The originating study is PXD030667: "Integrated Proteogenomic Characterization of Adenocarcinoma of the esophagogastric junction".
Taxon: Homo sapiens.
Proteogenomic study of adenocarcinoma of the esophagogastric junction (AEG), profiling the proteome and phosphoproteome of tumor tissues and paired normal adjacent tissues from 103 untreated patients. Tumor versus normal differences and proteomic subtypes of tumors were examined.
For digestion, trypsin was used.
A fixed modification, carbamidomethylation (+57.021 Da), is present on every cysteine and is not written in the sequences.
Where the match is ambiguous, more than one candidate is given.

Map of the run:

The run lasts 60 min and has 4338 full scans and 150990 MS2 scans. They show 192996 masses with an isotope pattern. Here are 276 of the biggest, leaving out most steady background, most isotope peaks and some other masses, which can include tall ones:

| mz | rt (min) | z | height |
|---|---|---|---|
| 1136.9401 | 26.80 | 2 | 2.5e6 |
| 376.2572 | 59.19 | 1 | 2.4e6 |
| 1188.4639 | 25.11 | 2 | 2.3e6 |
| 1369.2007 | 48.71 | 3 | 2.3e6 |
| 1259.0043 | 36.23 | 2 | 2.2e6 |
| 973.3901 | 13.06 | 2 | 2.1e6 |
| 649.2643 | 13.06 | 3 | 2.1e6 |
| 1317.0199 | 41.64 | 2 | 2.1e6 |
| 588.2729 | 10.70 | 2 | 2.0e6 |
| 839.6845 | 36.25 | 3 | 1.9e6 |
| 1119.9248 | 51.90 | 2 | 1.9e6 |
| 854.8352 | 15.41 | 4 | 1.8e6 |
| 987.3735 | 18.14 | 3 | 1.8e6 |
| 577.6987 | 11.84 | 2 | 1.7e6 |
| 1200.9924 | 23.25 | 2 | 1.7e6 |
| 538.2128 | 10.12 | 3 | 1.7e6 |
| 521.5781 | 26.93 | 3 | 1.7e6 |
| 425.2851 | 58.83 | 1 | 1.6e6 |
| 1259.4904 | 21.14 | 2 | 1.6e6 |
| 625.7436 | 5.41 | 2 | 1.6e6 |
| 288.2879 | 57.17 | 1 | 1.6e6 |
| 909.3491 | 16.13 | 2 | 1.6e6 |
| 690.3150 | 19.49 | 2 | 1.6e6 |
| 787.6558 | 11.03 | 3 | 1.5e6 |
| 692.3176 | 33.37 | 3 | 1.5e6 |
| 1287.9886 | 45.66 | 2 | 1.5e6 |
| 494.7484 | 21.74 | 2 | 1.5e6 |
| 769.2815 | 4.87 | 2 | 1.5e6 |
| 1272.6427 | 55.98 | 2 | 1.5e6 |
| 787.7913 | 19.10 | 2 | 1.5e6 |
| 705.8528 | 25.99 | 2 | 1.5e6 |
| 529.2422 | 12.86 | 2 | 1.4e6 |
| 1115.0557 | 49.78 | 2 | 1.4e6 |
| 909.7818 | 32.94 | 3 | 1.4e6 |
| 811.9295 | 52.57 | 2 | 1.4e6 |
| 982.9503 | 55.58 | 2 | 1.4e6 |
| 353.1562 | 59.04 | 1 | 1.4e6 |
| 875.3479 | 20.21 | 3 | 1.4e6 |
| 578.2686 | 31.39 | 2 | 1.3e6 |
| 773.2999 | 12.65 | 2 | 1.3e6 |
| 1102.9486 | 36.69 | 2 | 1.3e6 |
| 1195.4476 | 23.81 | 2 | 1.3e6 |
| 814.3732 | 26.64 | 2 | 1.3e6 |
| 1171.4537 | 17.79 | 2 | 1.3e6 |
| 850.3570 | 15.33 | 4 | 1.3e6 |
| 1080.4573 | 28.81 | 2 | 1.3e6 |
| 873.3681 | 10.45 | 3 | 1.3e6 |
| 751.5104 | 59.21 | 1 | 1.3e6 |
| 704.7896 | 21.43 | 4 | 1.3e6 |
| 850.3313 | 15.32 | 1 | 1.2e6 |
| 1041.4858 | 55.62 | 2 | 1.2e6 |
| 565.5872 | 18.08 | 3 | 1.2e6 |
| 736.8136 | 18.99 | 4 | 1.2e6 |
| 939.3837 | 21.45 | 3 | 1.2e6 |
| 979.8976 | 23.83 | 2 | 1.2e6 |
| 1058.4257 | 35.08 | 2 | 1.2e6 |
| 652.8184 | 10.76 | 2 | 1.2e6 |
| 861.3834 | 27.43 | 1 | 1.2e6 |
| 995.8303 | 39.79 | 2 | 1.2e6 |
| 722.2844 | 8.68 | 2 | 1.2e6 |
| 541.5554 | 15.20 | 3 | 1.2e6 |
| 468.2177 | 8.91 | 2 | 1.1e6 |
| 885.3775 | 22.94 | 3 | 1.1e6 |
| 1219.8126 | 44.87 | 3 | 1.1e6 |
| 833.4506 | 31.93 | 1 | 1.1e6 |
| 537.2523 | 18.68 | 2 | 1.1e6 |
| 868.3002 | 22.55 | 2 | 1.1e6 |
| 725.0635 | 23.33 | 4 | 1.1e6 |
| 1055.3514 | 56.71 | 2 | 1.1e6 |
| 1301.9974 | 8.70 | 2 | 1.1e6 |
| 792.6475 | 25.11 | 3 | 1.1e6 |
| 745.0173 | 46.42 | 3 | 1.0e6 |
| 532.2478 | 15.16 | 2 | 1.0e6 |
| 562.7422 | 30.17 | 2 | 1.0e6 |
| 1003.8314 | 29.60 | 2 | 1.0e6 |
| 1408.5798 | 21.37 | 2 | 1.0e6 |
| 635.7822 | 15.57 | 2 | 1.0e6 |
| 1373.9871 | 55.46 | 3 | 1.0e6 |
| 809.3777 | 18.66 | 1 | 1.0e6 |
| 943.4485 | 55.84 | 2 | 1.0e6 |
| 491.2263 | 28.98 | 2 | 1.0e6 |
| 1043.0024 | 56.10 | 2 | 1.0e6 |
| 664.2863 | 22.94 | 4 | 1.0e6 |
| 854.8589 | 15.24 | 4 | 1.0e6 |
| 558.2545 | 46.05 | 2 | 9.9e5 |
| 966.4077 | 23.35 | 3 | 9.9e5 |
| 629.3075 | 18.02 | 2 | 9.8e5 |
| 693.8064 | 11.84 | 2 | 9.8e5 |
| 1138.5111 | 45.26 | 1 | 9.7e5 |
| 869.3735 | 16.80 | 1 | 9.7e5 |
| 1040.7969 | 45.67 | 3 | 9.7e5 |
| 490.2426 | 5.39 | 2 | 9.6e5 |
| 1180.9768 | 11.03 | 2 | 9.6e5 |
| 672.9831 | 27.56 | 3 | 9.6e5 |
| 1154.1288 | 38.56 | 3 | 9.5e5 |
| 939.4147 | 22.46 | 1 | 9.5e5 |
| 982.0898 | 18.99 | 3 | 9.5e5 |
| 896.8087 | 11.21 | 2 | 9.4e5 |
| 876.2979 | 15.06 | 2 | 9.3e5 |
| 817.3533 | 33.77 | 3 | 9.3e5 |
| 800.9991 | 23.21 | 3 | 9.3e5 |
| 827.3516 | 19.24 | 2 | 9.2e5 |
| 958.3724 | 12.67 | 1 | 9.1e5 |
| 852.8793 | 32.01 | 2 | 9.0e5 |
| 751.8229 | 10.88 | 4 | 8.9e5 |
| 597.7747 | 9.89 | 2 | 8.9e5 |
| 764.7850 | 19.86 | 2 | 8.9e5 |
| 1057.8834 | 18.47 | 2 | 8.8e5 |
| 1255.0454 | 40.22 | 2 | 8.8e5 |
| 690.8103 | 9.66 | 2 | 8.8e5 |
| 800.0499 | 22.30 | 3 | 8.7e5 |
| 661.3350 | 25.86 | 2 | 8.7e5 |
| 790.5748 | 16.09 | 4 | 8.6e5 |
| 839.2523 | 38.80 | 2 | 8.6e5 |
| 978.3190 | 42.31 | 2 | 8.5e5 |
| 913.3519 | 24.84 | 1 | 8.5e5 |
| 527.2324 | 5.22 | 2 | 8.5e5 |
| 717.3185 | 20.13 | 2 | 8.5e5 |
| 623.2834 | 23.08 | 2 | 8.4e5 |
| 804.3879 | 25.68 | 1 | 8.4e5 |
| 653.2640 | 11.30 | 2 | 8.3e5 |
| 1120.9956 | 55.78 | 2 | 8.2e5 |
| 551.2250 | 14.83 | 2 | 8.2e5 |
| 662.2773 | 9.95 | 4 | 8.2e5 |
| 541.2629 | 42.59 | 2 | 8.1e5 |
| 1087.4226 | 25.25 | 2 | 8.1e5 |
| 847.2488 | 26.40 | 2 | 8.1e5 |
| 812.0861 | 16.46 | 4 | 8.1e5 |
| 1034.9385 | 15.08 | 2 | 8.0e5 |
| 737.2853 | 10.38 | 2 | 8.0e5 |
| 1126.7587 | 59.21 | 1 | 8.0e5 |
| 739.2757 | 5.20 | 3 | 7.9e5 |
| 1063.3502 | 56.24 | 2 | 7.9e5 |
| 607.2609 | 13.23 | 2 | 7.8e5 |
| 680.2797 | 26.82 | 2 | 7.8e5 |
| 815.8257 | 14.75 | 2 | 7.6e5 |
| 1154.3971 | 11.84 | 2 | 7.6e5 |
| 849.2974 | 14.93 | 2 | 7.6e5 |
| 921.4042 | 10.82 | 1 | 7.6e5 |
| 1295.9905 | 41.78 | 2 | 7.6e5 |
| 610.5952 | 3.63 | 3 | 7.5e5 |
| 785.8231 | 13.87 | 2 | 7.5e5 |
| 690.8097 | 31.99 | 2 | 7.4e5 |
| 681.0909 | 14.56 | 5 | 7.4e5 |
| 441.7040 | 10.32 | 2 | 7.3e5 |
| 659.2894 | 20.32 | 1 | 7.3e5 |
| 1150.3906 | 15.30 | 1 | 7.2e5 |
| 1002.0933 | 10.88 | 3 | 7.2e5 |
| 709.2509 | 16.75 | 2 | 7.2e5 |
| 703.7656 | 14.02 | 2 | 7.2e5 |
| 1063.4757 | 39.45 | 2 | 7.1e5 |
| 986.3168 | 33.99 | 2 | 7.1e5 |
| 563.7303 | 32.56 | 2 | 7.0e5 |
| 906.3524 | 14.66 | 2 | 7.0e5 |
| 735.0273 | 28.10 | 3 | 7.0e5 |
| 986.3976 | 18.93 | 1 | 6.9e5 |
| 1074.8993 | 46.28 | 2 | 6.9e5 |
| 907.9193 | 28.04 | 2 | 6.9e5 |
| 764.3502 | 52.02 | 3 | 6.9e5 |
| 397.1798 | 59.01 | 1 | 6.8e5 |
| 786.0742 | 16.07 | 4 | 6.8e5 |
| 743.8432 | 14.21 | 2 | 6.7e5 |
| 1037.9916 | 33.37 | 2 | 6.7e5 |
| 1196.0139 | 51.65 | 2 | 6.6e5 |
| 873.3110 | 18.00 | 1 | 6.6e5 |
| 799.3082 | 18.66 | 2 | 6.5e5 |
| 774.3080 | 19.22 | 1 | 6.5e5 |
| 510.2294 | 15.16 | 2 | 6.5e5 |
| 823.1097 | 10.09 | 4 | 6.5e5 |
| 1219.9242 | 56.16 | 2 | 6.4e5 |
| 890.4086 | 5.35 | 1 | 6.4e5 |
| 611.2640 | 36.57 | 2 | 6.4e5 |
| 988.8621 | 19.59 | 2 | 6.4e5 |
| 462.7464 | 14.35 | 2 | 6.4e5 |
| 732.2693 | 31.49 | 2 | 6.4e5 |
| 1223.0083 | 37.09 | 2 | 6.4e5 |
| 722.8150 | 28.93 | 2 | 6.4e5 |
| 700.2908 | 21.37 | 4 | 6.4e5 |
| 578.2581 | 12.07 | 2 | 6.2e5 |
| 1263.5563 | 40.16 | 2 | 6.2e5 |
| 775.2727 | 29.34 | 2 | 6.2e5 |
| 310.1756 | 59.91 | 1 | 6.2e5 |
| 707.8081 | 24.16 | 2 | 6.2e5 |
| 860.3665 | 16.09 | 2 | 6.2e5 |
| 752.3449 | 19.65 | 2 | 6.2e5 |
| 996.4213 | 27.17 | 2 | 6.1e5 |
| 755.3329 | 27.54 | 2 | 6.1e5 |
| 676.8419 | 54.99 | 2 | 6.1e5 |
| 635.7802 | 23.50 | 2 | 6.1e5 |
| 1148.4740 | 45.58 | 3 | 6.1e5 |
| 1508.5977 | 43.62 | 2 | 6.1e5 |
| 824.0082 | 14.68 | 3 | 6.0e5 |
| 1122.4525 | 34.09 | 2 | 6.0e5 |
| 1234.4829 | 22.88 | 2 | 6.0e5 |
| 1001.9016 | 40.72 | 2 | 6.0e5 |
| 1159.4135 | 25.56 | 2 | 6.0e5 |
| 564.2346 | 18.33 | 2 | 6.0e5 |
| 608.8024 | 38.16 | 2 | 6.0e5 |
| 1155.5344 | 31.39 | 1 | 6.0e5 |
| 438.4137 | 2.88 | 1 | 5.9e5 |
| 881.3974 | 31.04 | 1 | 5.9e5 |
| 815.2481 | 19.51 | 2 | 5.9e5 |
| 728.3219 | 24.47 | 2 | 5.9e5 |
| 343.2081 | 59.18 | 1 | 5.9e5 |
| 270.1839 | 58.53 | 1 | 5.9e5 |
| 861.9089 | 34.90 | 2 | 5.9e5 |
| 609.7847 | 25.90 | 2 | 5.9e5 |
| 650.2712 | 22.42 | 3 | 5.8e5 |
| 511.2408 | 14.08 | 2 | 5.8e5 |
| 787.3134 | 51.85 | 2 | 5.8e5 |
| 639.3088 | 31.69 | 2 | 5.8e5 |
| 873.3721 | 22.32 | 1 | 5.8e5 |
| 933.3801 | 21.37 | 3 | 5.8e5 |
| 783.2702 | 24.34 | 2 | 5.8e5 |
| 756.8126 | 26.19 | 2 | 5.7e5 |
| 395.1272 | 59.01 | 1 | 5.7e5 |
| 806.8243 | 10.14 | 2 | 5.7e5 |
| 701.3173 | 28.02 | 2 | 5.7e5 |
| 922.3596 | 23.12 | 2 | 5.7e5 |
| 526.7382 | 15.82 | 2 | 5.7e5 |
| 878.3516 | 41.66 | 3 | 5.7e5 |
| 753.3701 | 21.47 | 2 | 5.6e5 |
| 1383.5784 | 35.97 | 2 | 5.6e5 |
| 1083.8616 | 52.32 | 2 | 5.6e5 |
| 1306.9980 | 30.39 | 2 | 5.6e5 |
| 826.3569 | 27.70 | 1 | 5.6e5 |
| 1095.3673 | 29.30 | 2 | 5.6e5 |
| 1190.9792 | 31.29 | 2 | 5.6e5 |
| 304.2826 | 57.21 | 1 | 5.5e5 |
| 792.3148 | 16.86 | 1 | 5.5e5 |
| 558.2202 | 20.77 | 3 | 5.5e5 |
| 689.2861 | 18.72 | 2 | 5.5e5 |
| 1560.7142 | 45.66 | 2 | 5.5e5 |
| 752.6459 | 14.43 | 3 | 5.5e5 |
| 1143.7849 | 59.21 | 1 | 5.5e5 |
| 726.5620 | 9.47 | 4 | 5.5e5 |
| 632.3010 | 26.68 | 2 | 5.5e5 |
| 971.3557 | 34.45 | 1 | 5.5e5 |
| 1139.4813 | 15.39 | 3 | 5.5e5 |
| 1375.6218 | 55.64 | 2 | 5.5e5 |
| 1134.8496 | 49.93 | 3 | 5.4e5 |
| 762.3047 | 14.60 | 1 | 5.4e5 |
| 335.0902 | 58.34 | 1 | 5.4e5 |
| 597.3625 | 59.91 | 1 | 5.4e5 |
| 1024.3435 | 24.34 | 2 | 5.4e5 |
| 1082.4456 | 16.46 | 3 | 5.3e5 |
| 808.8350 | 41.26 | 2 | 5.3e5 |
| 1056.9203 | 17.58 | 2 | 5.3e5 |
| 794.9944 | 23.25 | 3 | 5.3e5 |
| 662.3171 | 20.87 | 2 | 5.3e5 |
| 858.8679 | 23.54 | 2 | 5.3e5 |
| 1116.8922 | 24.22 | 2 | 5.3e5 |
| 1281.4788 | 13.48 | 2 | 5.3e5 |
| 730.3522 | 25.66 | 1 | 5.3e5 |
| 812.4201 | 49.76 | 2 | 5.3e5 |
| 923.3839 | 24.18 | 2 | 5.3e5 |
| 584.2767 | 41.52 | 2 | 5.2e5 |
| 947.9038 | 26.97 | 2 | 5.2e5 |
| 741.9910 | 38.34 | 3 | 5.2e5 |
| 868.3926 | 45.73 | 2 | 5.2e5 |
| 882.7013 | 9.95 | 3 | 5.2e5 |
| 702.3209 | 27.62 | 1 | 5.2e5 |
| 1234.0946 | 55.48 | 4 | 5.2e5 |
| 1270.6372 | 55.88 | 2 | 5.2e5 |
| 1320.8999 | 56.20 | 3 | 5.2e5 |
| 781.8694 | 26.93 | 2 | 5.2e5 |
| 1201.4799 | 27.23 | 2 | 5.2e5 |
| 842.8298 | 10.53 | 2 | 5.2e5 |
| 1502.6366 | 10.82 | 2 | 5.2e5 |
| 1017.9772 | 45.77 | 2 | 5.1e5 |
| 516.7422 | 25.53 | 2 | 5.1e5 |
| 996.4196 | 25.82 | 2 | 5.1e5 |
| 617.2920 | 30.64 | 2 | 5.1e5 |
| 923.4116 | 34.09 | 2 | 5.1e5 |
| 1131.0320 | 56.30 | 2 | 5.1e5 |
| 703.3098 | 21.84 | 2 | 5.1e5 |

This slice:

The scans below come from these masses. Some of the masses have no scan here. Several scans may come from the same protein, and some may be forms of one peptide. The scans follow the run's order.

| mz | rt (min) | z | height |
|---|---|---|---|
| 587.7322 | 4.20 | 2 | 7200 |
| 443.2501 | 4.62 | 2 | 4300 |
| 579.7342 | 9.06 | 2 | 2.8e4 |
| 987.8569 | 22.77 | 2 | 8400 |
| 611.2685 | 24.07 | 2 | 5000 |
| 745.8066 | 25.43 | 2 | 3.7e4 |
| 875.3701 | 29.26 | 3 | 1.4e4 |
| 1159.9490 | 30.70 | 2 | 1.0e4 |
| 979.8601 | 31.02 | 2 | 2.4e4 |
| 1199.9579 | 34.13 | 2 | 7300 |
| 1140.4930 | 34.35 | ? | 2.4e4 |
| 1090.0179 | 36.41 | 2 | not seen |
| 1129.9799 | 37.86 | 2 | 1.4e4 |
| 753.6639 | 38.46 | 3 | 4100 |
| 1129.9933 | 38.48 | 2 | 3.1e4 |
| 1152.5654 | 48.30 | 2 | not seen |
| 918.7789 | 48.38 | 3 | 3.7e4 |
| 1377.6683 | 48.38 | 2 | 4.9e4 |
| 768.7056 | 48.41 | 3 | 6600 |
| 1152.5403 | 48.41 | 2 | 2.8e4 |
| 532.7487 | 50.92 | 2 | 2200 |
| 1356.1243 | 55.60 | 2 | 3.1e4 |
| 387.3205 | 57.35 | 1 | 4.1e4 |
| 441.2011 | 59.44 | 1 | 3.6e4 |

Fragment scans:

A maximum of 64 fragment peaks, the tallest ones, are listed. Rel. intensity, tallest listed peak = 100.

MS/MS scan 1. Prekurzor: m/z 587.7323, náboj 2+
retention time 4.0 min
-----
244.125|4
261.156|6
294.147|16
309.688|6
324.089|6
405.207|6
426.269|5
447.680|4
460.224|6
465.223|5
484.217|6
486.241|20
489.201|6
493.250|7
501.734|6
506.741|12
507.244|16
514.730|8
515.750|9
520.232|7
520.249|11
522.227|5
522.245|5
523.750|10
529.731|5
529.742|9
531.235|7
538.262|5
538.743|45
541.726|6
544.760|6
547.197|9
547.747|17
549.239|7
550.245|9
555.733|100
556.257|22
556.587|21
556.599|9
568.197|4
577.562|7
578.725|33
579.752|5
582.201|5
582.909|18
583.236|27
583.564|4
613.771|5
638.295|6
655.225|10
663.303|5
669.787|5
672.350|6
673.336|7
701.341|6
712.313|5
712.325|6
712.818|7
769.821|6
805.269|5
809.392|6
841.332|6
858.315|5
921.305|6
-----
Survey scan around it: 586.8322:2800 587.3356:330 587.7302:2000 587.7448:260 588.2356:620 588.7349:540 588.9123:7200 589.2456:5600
Assignment: RPM(ox)SS(ph)PEM(ox)K
P(correct): 0.45
Lower-ranked matches: RPM(ox)S(ph)SPEM(ox)K (0.45)
Protein: Host cell factor 1 (HCFC1, P51610)
Fragment matches (best match): 555.733 precursor-CH4SO 2+, 538.743 precursor-H3PO4 2+, 578.725 precursor-H2O 2+, 294.147 y2, 520.249 y4, 655.225 b5, 921.305 y7

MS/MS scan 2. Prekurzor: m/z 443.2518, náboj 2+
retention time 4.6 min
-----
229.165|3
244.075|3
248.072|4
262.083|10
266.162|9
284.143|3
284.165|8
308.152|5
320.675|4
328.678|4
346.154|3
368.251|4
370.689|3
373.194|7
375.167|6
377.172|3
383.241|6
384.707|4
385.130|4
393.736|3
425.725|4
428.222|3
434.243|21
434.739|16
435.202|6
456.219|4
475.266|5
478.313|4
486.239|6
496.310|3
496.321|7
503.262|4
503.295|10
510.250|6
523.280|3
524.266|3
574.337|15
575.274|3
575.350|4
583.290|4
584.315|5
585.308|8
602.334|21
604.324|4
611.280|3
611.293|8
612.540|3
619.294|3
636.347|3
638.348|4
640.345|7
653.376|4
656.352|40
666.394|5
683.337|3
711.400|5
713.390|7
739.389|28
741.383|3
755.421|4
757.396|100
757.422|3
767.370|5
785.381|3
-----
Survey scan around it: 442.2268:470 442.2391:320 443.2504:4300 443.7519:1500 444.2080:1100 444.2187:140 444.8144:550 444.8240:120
Assignment: KTCIVHK
P(correct): 0.95
Protein: Gastrokine-1 (GKN1, Q9NS71)
Fragment matches: 757.396 y6, 656.352 y5, 739.389 b6, 602.334 b5, 434.243 precursor-H2O 2+, 434.739 precursor-NH3 2+, 574.337 a5, 262.083 internal-TC, 266.162 y2-H2O, 585.308 b5-NH3, 496.321 y4, 486.239 b4-NH3, 375.167 internal-TCI, 510.250 internal-CIVH, 383.241 y3, 584.315 b5-H2O, 475.266 a4, 328.678 y5 2+, 503.262 b4, 478.313 y4-H2O, 244.075 internal-TC-H2O, 370.689 y6-NH3 2+

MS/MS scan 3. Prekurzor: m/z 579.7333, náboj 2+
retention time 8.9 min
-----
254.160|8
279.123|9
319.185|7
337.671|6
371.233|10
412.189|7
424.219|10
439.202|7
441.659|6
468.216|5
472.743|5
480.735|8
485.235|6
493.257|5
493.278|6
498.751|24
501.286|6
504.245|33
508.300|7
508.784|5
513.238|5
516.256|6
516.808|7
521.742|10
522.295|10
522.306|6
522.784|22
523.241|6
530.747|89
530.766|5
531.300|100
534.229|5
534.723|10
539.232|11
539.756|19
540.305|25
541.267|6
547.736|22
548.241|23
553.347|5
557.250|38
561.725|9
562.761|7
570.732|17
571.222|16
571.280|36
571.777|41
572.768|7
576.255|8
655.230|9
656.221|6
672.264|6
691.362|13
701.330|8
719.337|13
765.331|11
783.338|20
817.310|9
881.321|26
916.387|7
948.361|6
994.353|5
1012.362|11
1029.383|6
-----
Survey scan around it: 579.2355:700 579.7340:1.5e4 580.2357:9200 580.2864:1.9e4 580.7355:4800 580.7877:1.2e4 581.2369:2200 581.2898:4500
Assignment: RPM(ox)SS(ph)PEMK
P(correct): 0.70
Lower-ranked matches: RPM(ox)S(ph)SPEMK (0.25)
Protein: Host cell factor 1 (HCFC1, P51610)
Fragment matches (best match): 530.747 precursor-H3PO4 2+, 557.250 b5-H3PO4, 504.245 y4, 881.321 b7, 548.241 precursor-CH4SO 2+ M+1, 547.736 precursor-CH4SO 2+, 783.338 b7-H3PO4, 570.732 precursor-H2O 2+, 571.222 precursor-NH3 2+, 1012.362 b8, 655.230 b5, 279.123 b5-H3PO4 2+, 254.160 b2, 948.361 b8-CH4SO, 994.353 b8-H2O

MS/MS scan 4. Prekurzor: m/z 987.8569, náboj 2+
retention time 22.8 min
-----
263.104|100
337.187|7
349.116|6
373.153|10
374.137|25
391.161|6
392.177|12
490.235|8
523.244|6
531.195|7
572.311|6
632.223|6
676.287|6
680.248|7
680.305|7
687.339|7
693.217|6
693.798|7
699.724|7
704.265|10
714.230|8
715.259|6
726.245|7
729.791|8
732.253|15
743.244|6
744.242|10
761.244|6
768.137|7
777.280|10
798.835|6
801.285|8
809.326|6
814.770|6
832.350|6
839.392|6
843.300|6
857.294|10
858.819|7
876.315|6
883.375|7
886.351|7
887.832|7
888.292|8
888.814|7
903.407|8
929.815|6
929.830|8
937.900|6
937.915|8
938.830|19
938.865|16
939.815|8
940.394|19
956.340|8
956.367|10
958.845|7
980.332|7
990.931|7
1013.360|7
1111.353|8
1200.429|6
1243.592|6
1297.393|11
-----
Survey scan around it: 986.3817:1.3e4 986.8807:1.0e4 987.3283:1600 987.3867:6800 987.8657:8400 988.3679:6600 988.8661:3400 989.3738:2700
Assignment: YGGDSDHPS(ph)DGETSVQPM(ox)
P(correct): 0.85
Protein: Microprocessor complex subunit DGCR8 (DGCR8, Q8WYQ5)
Fragment matches: 263.104 y2, 374.137 y3-NH3, 938.865 precursor-H3PO4 2+, 732.253 b7, 1297.393 b12, 373.153 y3-H2O, 490.235 y4, 1111.353 b10, 714.230 b7-H2O, 699.724 b13 2+, 1013.360 b10-H3PO4, 743.244 b14 2+, 391.161 y3

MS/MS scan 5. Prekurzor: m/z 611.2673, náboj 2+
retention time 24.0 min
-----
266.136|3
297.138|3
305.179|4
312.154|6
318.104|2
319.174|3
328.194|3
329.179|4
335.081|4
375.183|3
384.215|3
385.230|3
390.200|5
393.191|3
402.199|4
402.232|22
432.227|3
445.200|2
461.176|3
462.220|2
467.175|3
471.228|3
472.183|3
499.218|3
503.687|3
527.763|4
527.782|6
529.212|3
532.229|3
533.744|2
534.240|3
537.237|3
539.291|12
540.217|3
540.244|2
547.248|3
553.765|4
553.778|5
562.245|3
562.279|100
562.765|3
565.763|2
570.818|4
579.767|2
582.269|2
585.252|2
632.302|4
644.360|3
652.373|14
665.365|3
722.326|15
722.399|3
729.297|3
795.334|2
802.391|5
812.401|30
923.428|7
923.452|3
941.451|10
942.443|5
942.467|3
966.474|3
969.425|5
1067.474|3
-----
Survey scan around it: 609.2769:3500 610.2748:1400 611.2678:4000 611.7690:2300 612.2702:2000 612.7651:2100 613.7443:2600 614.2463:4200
Assignment: S(ph)LECLHPGTK
P(correct): 0.99
Protein: Complement factor I (CFI, P05156)
Fragment matches: 562.279 precursor-H3PO4 2+, 812.401 y7, 402.232 y4, 722.326 b6-H3PO4, 652.373 y6, 539.291 y5, 941.451 y8, 923.428 y8-H2O, 312.154 b3-H3PO4, 527.763 y9 2+, 305.179 y3, 472.183 b4-H3PO4, 529.212 b9-H2O 2+, 471.228 y8 2+, 540.217 internal-ECLH, 462.220 y8-H2O 2+

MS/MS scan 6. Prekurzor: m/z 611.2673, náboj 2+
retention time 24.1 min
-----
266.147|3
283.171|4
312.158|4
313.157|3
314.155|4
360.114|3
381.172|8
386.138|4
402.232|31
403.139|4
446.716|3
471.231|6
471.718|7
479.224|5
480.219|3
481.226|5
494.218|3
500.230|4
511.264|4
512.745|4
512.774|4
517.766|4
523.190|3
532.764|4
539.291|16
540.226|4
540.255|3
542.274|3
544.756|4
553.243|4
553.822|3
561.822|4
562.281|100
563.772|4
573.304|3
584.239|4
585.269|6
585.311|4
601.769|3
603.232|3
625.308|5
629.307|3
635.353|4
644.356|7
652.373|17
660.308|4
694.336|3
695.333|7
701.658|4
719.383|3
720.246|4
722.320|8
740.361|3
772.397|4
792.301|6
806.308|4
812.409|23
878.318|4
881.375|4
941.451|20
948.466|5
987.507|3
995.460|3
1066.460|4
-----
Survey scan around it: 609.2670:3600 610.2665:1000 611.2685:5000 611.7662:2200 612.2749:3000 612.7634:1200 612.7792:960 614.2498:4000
Same precursor as scan 5 and at about the same time. Shared peaks include that scan's y4, y5, y6, y7, y8 and y8 2+.
Assignment: S(ph)LECLHPGTK
P(correct): 0.99
Protein: Complement factor I (CFI, P05156)
Fragment matches: 562.281 precursor-H3PO4 2+, 402.232 y4, 812.409 y7, 941.451 y8, 652.373 y6, 539.291 y5, 722.320 b6-H3PO4, 585.269 b5-H3PO4, 471.231 y8 2+, 635.353 y6-NH3, 312.158 b3-H3PO4, 540.226 internal-ECLH

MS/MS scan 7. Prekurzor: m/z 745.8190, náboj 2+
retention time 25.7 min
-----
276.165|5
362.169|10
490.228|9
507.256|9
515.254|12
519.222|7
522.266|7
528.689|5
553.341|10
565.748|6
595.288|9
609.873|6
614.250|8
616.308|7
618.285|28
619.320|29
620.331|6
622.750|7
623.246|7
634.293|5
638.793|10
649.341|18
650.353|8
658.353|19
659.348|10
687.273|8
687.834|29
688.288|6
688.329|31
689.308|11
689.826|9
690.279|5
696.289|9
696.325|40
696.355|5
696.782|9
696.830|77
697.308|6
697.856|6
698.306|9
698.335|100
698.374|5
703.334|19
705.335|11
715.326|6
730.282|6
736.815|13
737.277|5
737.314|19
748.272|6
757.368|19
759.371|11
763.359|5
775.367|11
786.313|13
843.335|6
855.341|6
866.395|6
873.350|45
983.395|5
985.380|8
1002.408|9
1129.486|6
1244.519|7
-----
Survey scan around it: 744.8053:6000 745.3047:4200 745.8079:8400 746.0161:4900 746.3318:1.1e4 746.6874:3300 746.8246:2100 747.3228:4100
Assignment: VFDQQSS(ph)PM(ox)VTR
P(correct): 0.99
Protein: Phosphatidylinositol 3,4,5-trisphosphate 5-phosphatase 2 (INPPL1, O15357)
Fragment matches: 696.830 precursor-H3PO4 2+, 873.350 y7, 619.320 y5, 618.285 b5, 737.314 precursor-NH3 2+, 786.313 y6, 736.815 precursor-H2O 2+, 775.367 y7-H3PO4, 362.169 b3, 490.228 b4, 696.289 y11 2+, 687.273 y11-H2O 2+, 623.246 y10 2+ M+1, 622.750 y10 2+, 522.266 y4, 855.341 y7-H2O, 688.288 b6-NH3, 983.395 y8-H2O, 276.165 y2

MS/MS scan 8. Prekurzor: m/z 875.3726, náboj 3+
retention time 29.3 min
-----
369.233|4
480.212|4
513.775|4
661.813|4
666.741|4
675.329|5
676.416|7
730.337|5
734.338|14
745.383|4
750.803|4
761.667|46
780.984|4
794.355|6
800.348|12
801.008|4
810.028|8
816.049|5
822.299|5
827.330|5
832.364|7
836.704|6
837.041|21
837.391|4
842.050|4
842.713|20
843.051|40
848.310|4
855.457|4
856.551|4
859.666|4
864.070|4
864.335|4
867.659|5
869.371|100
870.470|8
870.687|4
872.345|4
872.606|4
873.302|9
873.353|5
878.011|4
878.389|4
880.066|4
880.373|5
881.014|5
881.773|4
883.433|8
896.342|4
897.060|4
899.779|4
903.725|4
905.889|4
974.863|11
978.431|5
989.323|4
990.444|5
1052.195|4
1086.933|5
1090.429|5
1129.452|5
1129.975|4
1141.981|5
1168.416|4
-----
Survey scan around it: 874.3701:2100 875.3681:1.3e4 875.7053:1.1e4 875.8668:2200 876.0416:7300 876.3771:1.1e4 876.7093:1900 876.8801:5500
Assignment: EPDPPDDRDAS(ph)DGEDEKPPLPPR
P(correct): 0.50
Lower-ranked matches: MLPSDES(ph)RLMPASMTYLDTESGI (0.10)
Protein: Phosphatidylinositol 3,4,5-trisphosphate 5-phosphatase 2 (INPPL1, O15357), if the peptide is right
Fragment matches (best match): 869.371 precursor-H2O 3+, 761.667 y20 3+, 843.051 precursor-H3PO4 3+ M+1, 842.713 precursor-H3PO4 3+, 974.863 b17 2+, 676.416 y6, 832.364 y22 3+, 794.355 y14 2+, 978.431 y17-H2O 2+, 675.329 y12 2+, 1090.429 b10-H2O, 1141.981 y20 2+

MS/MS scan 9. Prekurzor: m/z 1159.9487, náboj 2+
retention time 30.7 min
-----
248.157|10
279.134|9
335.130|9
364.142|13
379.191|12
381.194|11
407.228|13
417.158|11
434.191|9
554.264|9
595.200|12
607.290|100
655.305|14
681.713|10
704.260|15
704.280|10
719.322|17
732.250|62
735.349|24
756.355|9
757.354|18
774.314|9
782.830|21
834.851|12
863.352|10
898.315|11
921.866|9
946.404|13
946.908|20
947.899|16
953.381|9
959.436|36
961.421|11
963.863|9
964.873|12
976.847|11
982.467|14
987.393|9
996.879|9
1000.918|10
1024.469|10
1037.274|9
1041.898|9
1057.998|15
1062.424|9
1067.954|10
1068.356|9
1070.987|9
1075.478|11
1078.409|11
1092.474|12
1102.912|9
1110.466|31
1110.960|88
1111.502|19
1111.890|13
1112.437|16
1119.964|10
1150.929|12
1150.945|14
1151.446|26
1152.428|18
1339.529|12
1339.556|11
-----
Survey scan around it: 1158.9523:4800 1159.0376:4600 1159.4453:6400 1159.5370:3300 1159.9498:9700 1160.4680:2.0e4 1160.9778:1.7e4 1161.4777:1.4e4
Against scan 4, the neutral mass is about 344.18 Da heavier. The peaks in common include that scan's b7. Moved by the same mass: that scan's y2 to 607.290 (y5 here), y3 to 735.349 (y6 here).
Assignment: YGGDSDHPS(ph)DGETSVQPMMTK
P(correct): 0.65
Lower-ranked matches: YGGDSDHPSDGETS(ph)VQPMMTK (0.20); YGGDSDHPSDGET(ph)SVQPMMTK (0.10)
Protein: Microprocessor complex subunit DGCR8 (DGCR8, Q8WYQ5)
Fragment matches (best match): 607.290 y5, 1110.960 precursor-H3PO4 2+, 732.250 b7, 1151.446 precursor-NH3 2+, 735.349 y6, 704.260 a7, 1150.945 precursor-H2O 2+, 595.200 b6, 379.191 y3, 1078.409 y20 2+, 898.315 b9-H3PO4, 248.157 y2, 1000.918 y19-H3PO4 2+, 963.863 y17 2+, 921.866 b18-H3PO4 2+, 987.393 b19-H3PO4 2+

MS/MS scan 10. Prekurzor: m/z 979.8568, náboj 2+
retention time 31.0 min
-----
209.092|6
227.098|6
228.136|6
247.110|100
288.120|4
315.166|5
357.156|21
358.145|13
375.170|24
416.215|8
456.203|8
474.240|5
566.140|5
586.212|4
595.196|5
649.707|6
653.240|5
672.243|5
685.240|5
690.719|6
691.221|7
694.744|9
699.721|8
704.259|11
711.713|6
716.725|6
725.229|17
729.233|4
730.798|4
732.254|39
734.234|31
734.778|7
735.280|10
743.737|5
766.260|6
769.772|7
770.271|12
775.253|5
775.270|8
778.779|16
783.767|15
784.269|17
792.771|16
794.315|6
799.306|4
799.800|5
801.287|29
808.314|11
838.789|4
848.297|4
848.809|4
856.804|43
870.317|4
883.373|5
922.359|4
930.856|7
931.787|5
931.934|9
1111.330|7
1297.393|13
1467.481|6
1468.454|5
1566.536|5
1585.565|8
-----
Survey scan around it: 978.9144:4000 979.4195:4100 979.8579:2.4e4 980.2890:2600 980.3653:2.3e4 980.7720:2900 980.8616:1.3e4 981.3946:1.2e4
Against scan 4, the neutral mass is about 16.00 Da lighter. The peaks in common include scan 4's b7, b10, b12 and b13 2+. Shifted by that mass: that scan's y2 to 247.110, y3 to 375.170, y4 to 474.240.
Assignment: YGGDSDHPS(ph)DGETSVQPM
P(correct): 0.90
Protein: Microprocessor complex subunit DGCR8 (DGCR8, Q8WYQ5)
Fragment matches: 247.110 y2, 856.804 b16 2+, 732.254 b7, 734.234 b14-H2O 2+, 375.170 y3, 357.156 y3-H2O, 784.269 b15-H2O 2+ M+1, 792.771 b15 2+, 783.767 b15-H2O 2+, 358.145 y3-NH3, 1297.393 b12, 704.259 a7, 775.270 y14-NH3 2+, 699.721 b13 2+, 416.215 internal-TSVQ, 691.221 b13-H2O 2+ M+1, 1111.330 b10, 930.856 precursor-H3PO4 2+, 690.719 b13-H2O 2+, 595.196 b6, 315.166 internal-SVQ, 1566.536 b15-H2O, 474.240 y4, 848.297 b16-NH3 2+, 288.120 internal-GET

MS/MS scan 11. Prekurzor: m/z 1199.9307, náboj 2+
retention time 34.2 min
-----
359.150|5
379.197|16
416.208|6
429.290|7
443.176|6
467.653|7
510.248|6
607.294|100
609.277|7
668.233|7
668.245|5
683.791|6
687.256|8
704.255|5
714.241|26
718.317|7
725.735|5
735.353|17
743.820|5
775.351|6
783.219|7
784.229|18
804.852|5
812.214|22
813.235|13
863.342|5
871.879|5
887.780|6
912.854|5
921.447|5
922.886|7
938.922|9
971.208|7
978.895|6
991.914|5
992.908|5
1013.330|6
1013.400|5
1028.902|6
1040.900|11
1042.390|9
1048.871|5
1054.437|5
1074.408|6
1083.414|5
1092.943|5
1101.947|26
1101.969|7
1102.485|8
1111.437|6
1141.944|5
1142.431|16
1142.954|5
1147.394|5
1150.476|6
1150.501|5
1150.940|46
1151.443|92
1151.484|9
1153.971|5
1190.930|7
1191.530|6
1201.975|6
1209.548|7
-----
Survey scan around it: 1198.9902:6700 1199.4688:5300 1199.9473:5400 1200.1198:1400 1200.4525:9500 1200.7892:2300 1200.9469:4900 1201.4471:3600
Assignment: YGGDS(ph)DHPS(ph)DGETSVQPMMTK
P(correct): 0.80
Lower-ranked matches: YGGDS(ph)DHPSDGET(ph)SVQPMMTK (0.05)
Protein: Microprocessor complex subunit DGCR8 (DGCR8, Q8WYQ5)
Fragment matches (best match): 607.294 y5, 1151.443 precursor-H3PO4 2+ M+1, 1150.940 precursor-H3PO4 2+, 714.241 b7-H3PO4, 812.214 b7, 784.229 a7, 735.353 y6, 379.197 y3, 1040.900 y19-H3PO4 2+, 718.317 y6-NH3, 783.219 b14 2+, 1190.930 precursor-H2O 2+, 887.780 b16-H2O 2+, 1191.530 y11-NH3, 416.208 internal-TSVQ, 510.248 y4, 921.447 y8

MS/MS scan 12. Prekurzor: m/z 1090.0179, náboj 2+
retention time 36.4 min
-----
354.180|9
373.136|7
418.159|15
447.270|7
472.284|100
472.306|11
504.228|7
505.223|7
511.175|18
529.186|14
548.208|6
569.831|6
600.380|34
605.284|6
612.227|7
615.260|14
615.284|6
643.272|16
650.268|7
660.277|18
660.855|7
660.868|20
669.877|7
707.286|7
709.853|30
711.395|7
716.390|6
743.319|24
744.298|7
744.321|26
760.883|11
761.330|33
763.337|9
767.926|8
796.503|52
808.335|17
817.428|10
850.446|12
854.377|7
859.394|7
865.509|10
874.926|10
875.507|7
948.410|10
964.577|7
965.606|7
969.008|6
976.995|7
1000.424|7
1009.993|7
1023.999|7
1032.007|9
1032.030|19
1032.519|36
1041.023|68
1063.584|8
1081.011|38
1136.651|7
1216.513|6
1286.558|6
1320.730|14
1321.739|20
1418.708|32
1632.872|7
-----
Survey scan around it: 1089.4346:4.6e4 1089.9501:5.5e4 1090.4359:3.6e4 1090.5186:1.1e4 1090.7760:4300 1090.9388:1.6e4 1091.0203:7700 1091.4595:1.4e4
Assignment: EQSSDLTPSGDVS(ph)PVKPLSR
P(correct): 0.90
Protein: Microprocessor complex subunit DGCR8 (DGCR8, Q8WYQ5)
Fragment matches: 472.284 y4, 1041.023 precursor-H3PO4 2+, 796.503 y7, 1081.011 precursor-H2O 2+, 600.380 y5, 761.330 b7, 1418.708 y13, 709.853 y13 2+, 743.319 b7-H2O, 1321.739 y13-H3PO4 M+1, 660.868 y13-H3PO4 2+, 660.277 b6, 529.186 b5-H2O, 1320.730 y13-H3PO4, 865.509 y8-H3PO4, 767.926 y15-H3PO4 2+, 964.577 y9-H3PO4, 711.395 y14-H3PO4 2+, 1136.651 y11-H3PO4, 744.298 b7-NH3, 854.377 b16 2+, 1216.513 b12

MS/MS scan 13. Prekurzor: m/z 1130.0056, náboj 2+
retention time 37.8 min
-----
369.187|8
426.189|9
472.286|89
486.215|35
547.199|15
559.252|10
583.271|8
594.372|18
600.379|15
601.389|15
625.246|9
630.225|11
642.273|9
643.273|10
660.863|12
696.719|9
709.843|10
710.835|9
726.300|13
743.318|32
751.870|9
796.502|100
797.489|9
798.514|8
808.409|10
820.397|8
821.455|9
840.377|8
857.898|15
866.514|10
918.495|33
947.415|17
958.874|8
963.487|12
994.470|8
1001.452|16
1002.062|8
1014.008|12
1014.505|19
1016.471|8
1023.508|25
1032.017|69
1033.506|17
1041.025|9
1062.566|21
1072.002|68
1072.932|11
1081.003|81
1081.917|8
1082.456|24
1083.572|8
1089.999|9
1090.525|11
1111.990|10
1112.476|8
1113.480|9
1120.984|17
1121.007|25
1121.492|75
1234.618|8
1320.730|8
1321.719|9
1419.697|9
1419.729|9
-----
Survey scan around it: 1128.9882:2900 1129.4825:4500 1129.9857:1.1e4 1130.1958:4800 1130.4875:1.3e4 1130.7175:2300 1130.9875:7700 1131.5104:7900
Against scan 12, the neutral mass is about 79.98 Da heavier. Recurring here: scan 12's y4, y5, y7 and y13 2+.
Assignment: EQSSDLT(ph)PSGDVS(ph)PVKPLSR
P(correct): 0.95
Protein: Microprocessor complex subunit DGCR8 (DGCR8, Q8WYQ5)
Fragment matches: 796.502 y7, 472.286 y4, 1081.003 precursor-H3PO4 2+, 1121.492 precursor-NH3 2+, 743.318 b7-H3PO4, 1062.566 y9, 1120.984 precursor-H2O 2+, 1001.452 y18 2+, 600.379 y5, 547.199 b5, 963.487 y8, 660.863 y13-H3PO4 2+, 709.843 y13 2+, 642.273 b6-H2O, 1016.471 y19-H3PO4 2+, 840.377 b8-H3PO4, 1234.618 y11, 1320.730 y13-H3PO4

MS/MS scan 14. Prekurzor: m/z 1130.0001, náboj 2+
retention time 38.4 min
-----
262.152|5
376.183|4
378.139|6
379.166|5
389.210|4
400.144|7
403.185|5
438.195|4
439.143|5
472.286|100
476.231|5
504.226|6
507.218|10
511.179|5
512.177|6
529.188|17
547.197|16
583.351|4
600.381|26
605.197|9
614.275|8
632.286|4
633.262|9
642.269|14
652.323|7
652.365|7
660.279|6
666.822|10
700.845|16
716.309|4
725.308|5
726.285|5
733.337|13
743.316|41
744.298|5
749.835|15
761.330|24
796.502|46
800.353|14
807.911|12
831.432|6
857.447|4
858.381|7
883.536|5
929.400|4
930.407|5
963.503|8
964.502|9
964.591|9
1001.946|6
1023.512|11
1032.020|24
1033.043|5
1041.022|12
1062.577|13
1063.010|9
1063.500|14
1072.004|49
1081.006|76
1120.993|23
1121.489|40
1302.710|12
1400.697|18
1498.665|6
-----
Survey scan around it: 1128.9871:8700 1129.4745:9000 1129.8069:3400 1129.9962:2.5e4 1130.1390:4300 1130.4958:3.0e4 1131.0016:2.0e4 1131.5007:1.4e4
The same precursor as scan 13. A modification may sit on another residue here, which would move the fragments between the two sites. The peaks in common include that scan's b5, y4, y5, y7, y8 and y9.
Assignment: EQSSDLTPS(ph)GDVS(ph)PVKPLSR
P(correct): 0.99
Protein: Microprocessor complex subunit DGCR8 (DGCR8, Q8WYQ5)
Fragment matches: 472.286 y4, 1081.006 precursor-H3PO4 2+, 796.502 y7, 743.316 b7-H2O, 1121.489 precursor-NH3 2+, 600.381 y5, 761.330 b7, 1120.993 precursor-H2O 2+, 1400.697 y13-H3PO4, 529.188 b5-H2O, 700.845 y13-H3PO4 2+, 547.197 b5, 749.835 y13 2+, 642.269 b6-H2O, 800.353 y14 2+, 1062.577 y9, 733.337 a7, 807.911 y15-H3PO4 2+, 964.502 y8 M+1, 964.591 y9-H3PO4, 963.503 y8, 858.381 b8, 652.323 y12-H3PO4 2+, 1498.665 y13, 660.279 b6, 744.298 b7-NH3, 262.152 y2, 632.286 a6, 583.351 y5-NH3

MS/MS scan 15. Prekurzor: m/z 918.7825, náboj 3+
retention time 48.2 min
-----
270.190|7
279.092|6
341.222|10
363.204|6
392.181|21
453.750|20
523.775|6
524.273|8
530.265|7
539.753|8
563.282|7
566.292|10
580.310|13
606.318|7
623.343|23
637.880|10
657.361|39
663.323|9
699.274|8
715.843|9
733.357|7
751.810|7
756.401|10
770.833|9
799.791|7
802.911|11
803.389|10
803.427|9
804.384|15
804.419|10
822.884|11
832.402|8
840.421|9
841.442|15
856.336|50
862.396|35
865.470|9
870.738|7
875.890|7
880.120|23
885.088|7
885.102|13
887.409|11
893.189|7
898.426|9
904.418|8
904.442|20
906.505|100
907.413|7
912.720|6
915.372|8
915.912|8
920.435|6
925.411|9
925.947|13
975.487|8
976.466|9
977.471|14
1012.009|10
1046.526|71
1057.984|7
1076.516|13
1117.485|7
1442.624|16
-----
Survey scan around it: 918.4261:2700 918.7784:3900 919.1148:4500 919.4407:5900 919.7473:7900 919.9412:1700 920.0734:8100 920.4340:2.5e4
Assignment: YDIPATAATATS(ph)PTPNPVPSVPANPPK
P(correct): 0.75
Lower-ranked matches: YDIPATAATATSPT(ph)PNPVPSVPANPPK (0.10)
Protein: Host cell factor 1 (HCFC1, P51610)
Fragment matches (best match): 906.505 y9, 657.361 y13 2+, 623.343 y6, 392.181 b3, 453.750 y9 2+, 904.442 b9, 841.442 y17-H3PO4 2+, 925.947 y18 2+, 1076.516 b11, 756.401 y15 2+, 803.389 b8, 1012.009 y20 2+, 341.222 y3, 566.292 internal-PSVPAN, 976.466 y19 2+, 975.487 b10, 606.318 y6-NH3, 279.092 b2

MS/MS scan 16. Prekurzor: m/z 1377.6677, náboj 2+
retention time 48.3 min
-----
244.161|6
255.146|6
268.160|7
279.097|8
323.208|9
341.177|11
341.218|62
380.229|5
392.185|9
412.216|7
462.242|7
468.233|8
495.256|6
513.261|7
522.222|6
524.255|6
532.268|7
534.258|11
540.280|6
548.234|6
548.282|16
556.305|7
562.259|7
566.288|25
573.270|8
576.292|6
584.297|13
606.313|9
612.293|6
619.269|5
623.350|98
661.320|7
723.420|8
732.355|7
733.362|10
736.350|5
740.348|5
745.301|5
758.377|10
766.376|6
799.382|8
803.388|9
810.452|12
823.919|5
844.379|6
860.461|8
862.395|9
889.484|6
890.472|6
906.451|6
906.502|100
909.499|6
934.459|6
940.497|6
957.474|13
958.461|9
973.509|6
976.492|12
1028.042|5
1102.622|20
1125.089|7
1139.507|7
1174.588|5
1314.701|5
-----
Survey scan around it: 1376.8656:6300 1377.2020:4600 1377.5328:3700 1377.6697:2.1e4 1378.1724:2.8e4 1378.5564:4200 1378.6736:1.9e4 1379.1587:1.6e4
Assignment: YDIPATAATATS(ph)PTPNPVPSVPANPPK
P(correct): 0.50
Lower-ranked matches: YDIPATAATATSPT(ph)PNPVPSVPANPPK (0.30); YDIPATAATAT(ph)SPTPNPVPSVPANPPK (0.05)
Protein: Host cell factor 1 (HCFC1, P51610)
Fragment matches (best match): 906.502 y9, 623.350 y6, 341.218 y3, 566.288 internal-PSVPAN, 1102.622 y11, 957.474 b10-H2O, 323.208 y3-H2O, 803.388 b8, 392.185 b3, 279.097 b2, 732.355 b7, 412.216 internal-PATAA, 661.320 b6, 889.484 y9-NH3

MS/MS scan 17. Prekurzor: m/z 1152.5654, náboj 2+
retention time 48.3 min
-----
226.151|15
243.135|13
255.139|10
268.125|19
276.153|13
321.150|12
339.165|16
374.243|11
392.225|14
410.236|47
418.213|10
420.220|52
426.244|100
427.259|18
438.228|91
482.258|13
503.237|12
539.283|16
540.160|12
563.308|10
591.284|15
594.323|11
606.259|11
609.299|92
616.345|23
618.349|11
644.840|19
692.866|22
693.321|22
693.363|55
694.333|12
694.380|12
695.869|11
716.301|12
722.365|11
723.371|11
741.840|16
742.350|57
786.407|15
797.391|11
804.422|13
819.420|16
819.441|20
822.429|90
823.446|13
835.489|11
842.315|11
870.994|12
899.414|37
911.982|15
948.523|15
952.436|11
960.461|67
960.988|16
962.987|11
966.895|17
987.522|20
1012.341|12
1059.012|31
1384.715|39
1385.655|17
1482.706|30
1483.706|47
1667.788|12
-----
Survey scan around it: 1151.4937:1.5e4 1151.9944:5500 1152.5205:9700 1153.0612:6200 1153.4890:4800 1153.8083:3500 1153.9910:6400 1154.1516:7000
Assignment: STPVPGPSVPPPEELQVS(ph)PGPR
P(correct): 0.90
Protein: Host cell factor 1 (HCFC1, P51610)
Fragment matches: 426.244 y4, 822.429 b9, 960.461 y18 2+, 1483.706 y13 M+1, 1384.715 y13-H3PO4, 1482.706 y13, 692.866 y13-H3PO4 2+, 693.321 y12 2+, 268.125 b3-H2O, 1385.655 y12, 741.840 y13 2+, 339.165 internal-PGPS, 539.283 b6, 482.258 b5, 804.422 b9-H2O, 694.333 internal-PPEELQ, 594.323 y6-H3PO4, 723.371 b8, 835.489 y8-H3PO4, 255.139 y2-NH3

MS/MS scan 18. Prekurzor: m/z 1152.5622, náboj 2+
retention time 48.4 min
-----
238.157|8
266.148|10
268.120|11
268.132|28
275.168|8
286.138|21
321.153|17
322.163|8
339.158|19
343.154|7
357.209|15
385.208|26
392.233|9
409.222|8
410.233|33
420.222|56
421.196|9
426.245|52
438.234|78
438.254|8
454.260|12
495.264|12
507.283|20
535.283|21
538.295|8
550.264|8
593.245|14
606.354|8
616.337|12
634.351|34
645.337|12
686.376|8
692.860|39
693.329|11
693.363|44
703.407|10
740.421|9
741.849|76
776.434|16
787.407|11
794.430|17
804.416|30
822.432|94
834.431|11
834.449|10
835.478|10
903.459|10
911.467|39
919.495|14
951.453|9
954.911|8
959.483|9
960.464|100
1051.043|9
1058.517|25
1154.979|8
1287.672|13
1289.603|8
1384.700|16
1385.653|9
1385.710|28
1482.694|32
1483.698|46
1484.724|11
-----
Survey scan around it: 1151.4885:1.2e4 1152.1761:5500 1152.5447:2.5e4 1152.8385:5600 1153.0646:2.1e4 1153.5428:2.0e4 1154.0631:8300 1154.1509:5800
The same precursor as scan 17 and at about the same time. The peaks in common include that scan's b9, y4, y12, y12 2+, y13, y13 2+ and y18 2+.
Assignment: STPVPGPSVPPPEELQVS(ph)PGPR
P(correct): 0.90
Protein: Host cell factor 1 (HCFC1, P51610)
Fragment matches: 960.464 y18 2+, 822.432 b9, 438.234 internal-PGPSV, 741.849 y13 2+, 426.245 y4, 1483.698 y13 M+1, 693.363 y13-H3PO4 2+ M+1, 692.860 y13-H3PO4 2+, 911.467 y18-H3PO4 2+, 1482.694 y13, 804.416 b9-H2O, 268.132 b3-H2O, 385.208 b4, 1058.517 y20 2+, 286.138 b3, 535.283 internal-PVPGPS, 1384.700 y13-H3PO4, 357.209 a4, 593.245 y5, 919.495 b10, 1287.672 y12-H3PO4, 495.264 y5-H3PO4, 693.329 y12 2+, 834.449 y16-H3PO4 2+, 835.478 y8-H3PO4, 951.453 y18-H2O 2+, 1385.653 y12, 409.222 y4-NH3

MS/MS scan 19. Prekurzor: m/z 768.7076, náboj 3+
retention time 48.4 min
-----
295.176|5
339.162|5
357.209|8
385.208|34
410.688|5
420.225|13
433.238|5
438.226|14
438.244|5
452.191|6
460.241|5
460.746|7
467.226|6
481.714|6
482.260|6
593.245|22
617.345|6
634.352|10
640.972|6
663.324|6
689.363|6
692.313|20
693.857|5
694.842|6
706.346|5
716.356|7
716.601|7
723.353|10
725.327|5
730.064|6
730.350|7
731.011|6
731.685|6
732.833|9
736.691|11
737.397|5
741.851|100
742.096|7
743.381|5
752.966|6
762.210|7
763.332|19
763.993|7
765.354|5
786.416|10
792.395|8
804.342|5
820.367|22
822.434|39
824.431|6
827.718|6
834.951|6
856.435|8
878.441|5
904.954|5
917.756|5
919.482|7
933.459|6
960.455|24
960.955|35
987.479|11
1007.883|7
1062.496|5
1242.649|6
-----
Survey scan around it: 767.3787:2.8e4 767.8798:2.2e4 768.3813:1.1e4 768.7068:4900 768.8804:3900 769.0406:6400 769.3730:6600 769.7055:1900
Same neutral mass as scan 18, in a different charge state and at about the same time. Shared peaks include that scan's b4, b9, b10, y5, y13 2+ and y18 2+.
Assignment: STPVPGPSVPPPEELQVS(ph)PGPR
P(correct): 0.90
Protein: Host cell factor 1 (HCFC1, P51610)
Fragment matches: 741.851 y13 2+, 822.434 b9, 960.955 y18 2+ M+1, 385.208 b4, 960.455 y18 2+, 593.245 y5, 820.367 y7, 692.313 y6, 723.353 b8, 732.833 y13-H2O 2+, 357.209 a4, 919.482 b10, 482.260 b5, 933.459 y8, 467.226 y8 2+, 1242.649 b13, 410.688 y7 2+, 1062.496 y9

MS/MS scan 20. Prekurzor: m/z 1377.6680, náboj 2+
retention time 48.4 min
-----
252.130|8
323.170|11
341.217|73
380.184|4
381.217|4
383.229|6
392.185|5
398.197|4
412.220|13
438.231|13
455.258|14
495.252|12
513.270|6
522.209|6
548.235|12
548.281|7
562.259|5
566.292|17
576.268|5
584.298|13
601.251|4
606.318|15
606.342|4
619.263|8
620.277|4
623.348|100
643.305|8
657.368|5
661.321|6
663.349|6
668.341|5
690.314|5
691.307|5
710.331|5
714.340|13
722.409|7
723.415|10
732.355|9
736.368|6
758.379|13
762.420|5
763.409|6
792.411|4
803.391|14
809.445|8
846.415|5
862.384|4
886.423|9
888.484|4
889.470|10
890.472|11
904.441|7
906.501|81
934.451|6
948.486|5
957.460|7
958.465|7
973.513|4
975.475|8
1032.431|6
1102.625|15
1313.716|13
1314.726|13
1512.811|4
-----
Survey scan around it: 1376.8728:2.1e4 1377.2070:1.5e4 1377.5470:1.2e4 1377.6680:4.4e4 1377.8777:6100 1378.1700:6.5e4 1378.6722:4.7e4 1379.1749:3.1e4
Assignment: YDIPATAATATS(ph)PTPNPVPSVPANPPK
P(correct): 0.60
Lower-ranked matches: YDIPATAATATSPT(ph)PNPVPSVPANPPK (0.30); YDIPATAATAT(ph)SPTPNPVPSVPANPPK (0.10)
Protein: Host cell factor 1 (HCFC1, P51610)
Fragment matches (best match): 623.348 y6, 906.501 y9, 341.217 y3, 566.292 internal-PSVPAN, 606.318 y6-NH3, 1102.625 y11, 455.258 y4, 803.391 b8, 412.220 internal-PATAA, 1314.726 y13 M+1, 438.231 y4-NH3, 714.340 b7-H2O, 1313.716 y13, 890.472 y9-NH3 M+1, 889.470 y9-NH3, 732.355 b7, 886.423 b9-H2O, 809.445 y8, 643.305 b6-H2O, 975.475 b10, 958.465 b10-H2O M+1, 722.409 y7, 904.441 b9, 957.460 b10-H2O, 383.229 internal-IPAT, 661.321 b6, 657.368 y13 2+, 392.185 b3, 888.484 y9-H2O, 792.411 y8-NH3

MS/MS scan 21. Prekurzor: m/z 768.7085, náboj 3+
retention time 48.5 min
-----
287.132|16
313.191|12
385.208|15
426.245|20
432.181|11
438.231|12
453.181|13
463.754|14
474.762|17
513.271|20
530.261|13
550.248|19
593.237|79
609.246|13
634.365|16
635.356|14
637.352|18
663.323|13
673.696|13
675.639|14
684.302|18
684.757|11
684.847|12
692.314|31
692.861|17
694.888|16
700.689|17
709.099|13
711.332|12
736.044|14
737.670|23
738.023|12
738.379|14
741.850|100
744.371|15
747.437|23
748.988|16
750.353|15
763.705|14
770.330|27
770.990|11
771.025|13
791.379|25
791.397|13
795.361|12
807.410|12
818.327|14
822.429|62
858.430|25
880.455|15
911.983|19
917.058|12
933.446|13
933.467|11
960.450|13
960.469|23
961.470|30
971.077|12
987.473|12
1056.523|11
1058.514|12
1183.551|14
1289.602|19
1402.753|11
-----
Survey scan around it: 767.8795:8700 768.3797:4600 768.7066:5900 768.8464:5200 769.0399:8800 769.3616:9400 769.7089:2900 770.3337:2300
The same precursor as scan 19 and at about the same time. The peaks in common include that scan's b4, b9, y5, y6, y8, y13 2+ and y18 2+.
Assignment: STPVPGPSVPPPEELQVS(ph)PGPR
P(correct): 0.90
Protein: Host cell factor 1 (HCFC1, P51610)
Fragment matches: 741.850 y13 2+, 593.237 y5, 822.429 b9, 692.314 y6, 791.379 y14 2+, 960.469 y18 2+, 426.245 y4, 550.248 internal-PPPEE, 692.861 y13-H3PO4 2+, 385.208 b4, 736.044 precursor-H3PO4 3+, 933.446 y8, 438.231 internal-PGPSV, 1058.514 y20 2+

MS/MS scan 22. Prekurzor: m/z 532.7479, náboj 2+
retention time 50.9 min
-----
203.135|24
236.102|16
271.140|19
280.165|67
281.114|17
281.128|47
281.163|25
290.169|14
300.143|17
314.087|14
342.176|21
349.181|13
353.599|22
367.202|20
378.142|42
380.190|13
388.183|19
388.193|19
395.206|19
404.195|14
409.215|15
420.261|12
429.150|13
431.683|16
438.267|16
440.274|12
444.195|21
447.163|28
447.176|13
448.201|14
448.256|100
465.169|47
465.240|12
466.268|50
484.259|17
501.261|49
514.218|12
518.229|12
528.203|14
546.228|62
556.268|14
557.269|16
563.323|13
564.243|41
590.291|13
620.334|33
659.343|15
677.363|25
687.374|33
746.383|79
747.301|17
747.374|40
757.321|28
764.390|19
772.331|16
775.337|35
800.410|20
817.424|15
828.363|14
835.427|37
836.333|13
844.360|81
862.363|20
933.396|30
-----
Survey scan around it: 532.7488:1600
Assignment: S(ph)PISVPGGSAL
P(correct): 0.98
Protein: Host cell factor 1 (HCFC1, P51610)
Fragment matches: 844.360 b9-H2O, 280.165 b3-H3PO4, 546.228 b5-H2O, 466.268 b5-H3PO4, 501.261 y6, 465.169 b4, 378.142 b3, 564.243 b5, 835.427 b10-H3PO4, 775.337 b8, 620.334 b7-H3PO4, 687.374 y8, 933.396 b10, 757.321 b8-H2O, 447.163 b4-H2O, 677.363 b8-H3PO4, 203.135 y2, 367.202 b4-H3PO4, 862.363 b9, 764.390 b9-H3PO4, 290.169 y3, 563.323 b6-H3PO4

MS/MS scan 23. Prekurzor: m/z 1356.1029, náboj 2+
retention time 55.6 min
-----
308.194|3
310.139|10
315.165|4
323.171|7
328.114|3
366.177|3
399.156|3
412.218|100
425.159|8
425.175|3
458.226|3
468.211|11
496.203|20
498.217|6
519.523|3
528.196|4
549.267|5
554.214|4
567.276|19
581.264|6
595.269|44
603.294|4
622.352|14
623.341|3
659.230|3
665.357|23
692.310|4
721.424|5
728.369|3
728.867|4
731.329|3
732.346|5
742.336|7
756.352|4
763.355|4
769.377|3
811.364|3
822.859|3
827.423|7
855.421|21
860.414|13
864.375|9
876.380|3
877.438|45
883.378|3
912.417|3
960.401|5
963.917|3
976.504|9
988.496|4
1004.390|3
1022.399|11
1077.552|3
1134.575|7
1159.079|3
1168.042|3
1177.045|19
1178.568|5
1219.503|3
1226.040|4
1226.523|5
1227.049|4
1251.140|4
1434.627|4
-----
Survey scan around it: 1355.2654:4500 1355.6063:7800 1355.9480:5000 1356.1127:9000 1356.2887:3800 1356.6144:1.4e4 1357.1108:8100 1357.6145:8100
Assignment: FLPPDDAVPS(ph)DDDLGTVPDYNQLK
P(correct): 0.90
Protein: Host cell factor 1 (HCFC1, P51610)
Fragment matches: 877.438 y7, 595.269 internal-PPDDAV, 665.357 y5, 855.421 b8, 496.203 internal-PPDDA, 1177.045 y22-H3PO4 2+, 860.414 y7-NH3, 310.139 internal-PPD, 976.504 y8, 827.423 a8, 1134.575 y10, 498.217 internal-PDDAV, 763.355 y6-NH3, 756.352 b7, 328.114 internal-PDD, 731.329 internal-PDYNQL, 308.194 internal-LPP, 1077.552 y9

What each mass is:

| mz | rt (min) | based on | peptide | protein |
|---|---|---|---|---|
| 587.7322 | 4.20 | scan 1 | RPM(ox)SS(ph)PEM(ox)K (site uncertain) | HCFC1 |
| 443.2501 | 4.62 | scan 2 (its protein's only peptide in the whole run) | KTCIVHK | GKN1 (rests on one peptide) |
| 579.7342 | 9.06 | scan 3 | RPM(ox)SS(ph)PEMK (site uncertain) | HCFC1 |
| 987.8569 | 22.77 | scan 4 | YGGDSDHPS(ph)DGETSVQPM(ox) | DGCR8 |
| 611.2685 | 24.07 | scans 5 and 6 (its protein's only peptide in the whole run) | S(ph)LECLHPGTK | CFI (rests on one peptide) |
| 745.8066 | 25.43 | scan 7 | VFDQQSS(ph)PM(ox)VTR | INPPL1 |
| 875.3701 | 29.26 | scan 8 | EPDPPDDRDAS(ph)DGEDEKPPLPPR (only a guess) | INPPL1, if the peptide is right |
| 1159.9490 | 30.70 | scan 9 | YGGDSDHPS(ph)DGETSVQPMMTK (site uncertain) | DGCR8 |
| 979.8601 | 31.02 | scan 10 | YGGDSDHPS(ph)DGETSVQPM | DGCR8 |
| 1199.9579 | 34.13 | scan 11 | YGGDS(ph)DHPS(ph)DGETSVQPMMTK (site uncertain) | DGCR8 |
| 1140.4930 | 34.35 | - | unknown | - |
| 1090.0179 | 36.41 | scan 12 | EQSSDLTPSGDVS(ph)PVKPLSR | DGCR8 |
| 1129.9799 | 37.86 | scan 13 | EQSSDLT(ph)PSGDVS(ph)PVKPLSR | DGCR8 |
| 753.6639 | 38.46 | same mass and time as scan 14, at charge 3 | EQSSDLTPS(ph)GDVS(ph)PVKPLSR | DGCR8 |
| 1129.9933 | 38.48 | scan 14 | EQSSDLTPS(ph)GDVS(ph)PVKPLSR | DGCR8 |
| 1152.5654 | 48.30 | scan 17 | STPVPGPSVPPPEELQVS(ph)PGPR | HCFC1 |
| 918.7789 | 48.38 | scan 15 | YDIPATAATATS(ph)PTPNPVPSVPANPPK (site uncertain) | HCFC1 |
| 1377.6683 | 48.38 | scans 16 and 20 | YDIPATAATATS(ph)PTPNPVPSVPANPPK (site uncertain) | HCFC1 |
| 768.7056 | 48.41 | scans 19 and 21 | STPVPGPSVPPPEELQVS(ph)PGPR | HCFC1 |
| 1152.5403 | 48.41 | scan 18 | STPVPGPSVPPPEELQVS(ph)PGPR | HCFC1 |
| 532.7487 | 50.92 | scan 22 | S(ph)PISVPGGSAL | HCFC1 |
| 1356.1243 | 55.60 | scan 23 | FLPPDDAVPS(ph)DDDLGTVPDYNQLK | HCFC1 |
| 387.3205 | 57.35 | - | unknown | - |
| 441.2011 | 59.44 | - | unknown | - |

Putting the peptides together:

- Scans 1, 3, 15, 16, 17, 18, 19, 20, 21, 22 and 23: 5 peptides of Host cell factor 1 (HCFC1, P51610). These scans cover residues 400-426, 666-676, 1490-1511, 1829-1852 and 2016-2024 of its 2035 residues.
- Scans 4, 9, 10, 11, 12, 13 and 14: 3 peptides of Microprocessor complex subunit DGCR8 (DGCR8, Q8WYQ5). These scans cover residues 267-287 and 365-384 of its 773 residues.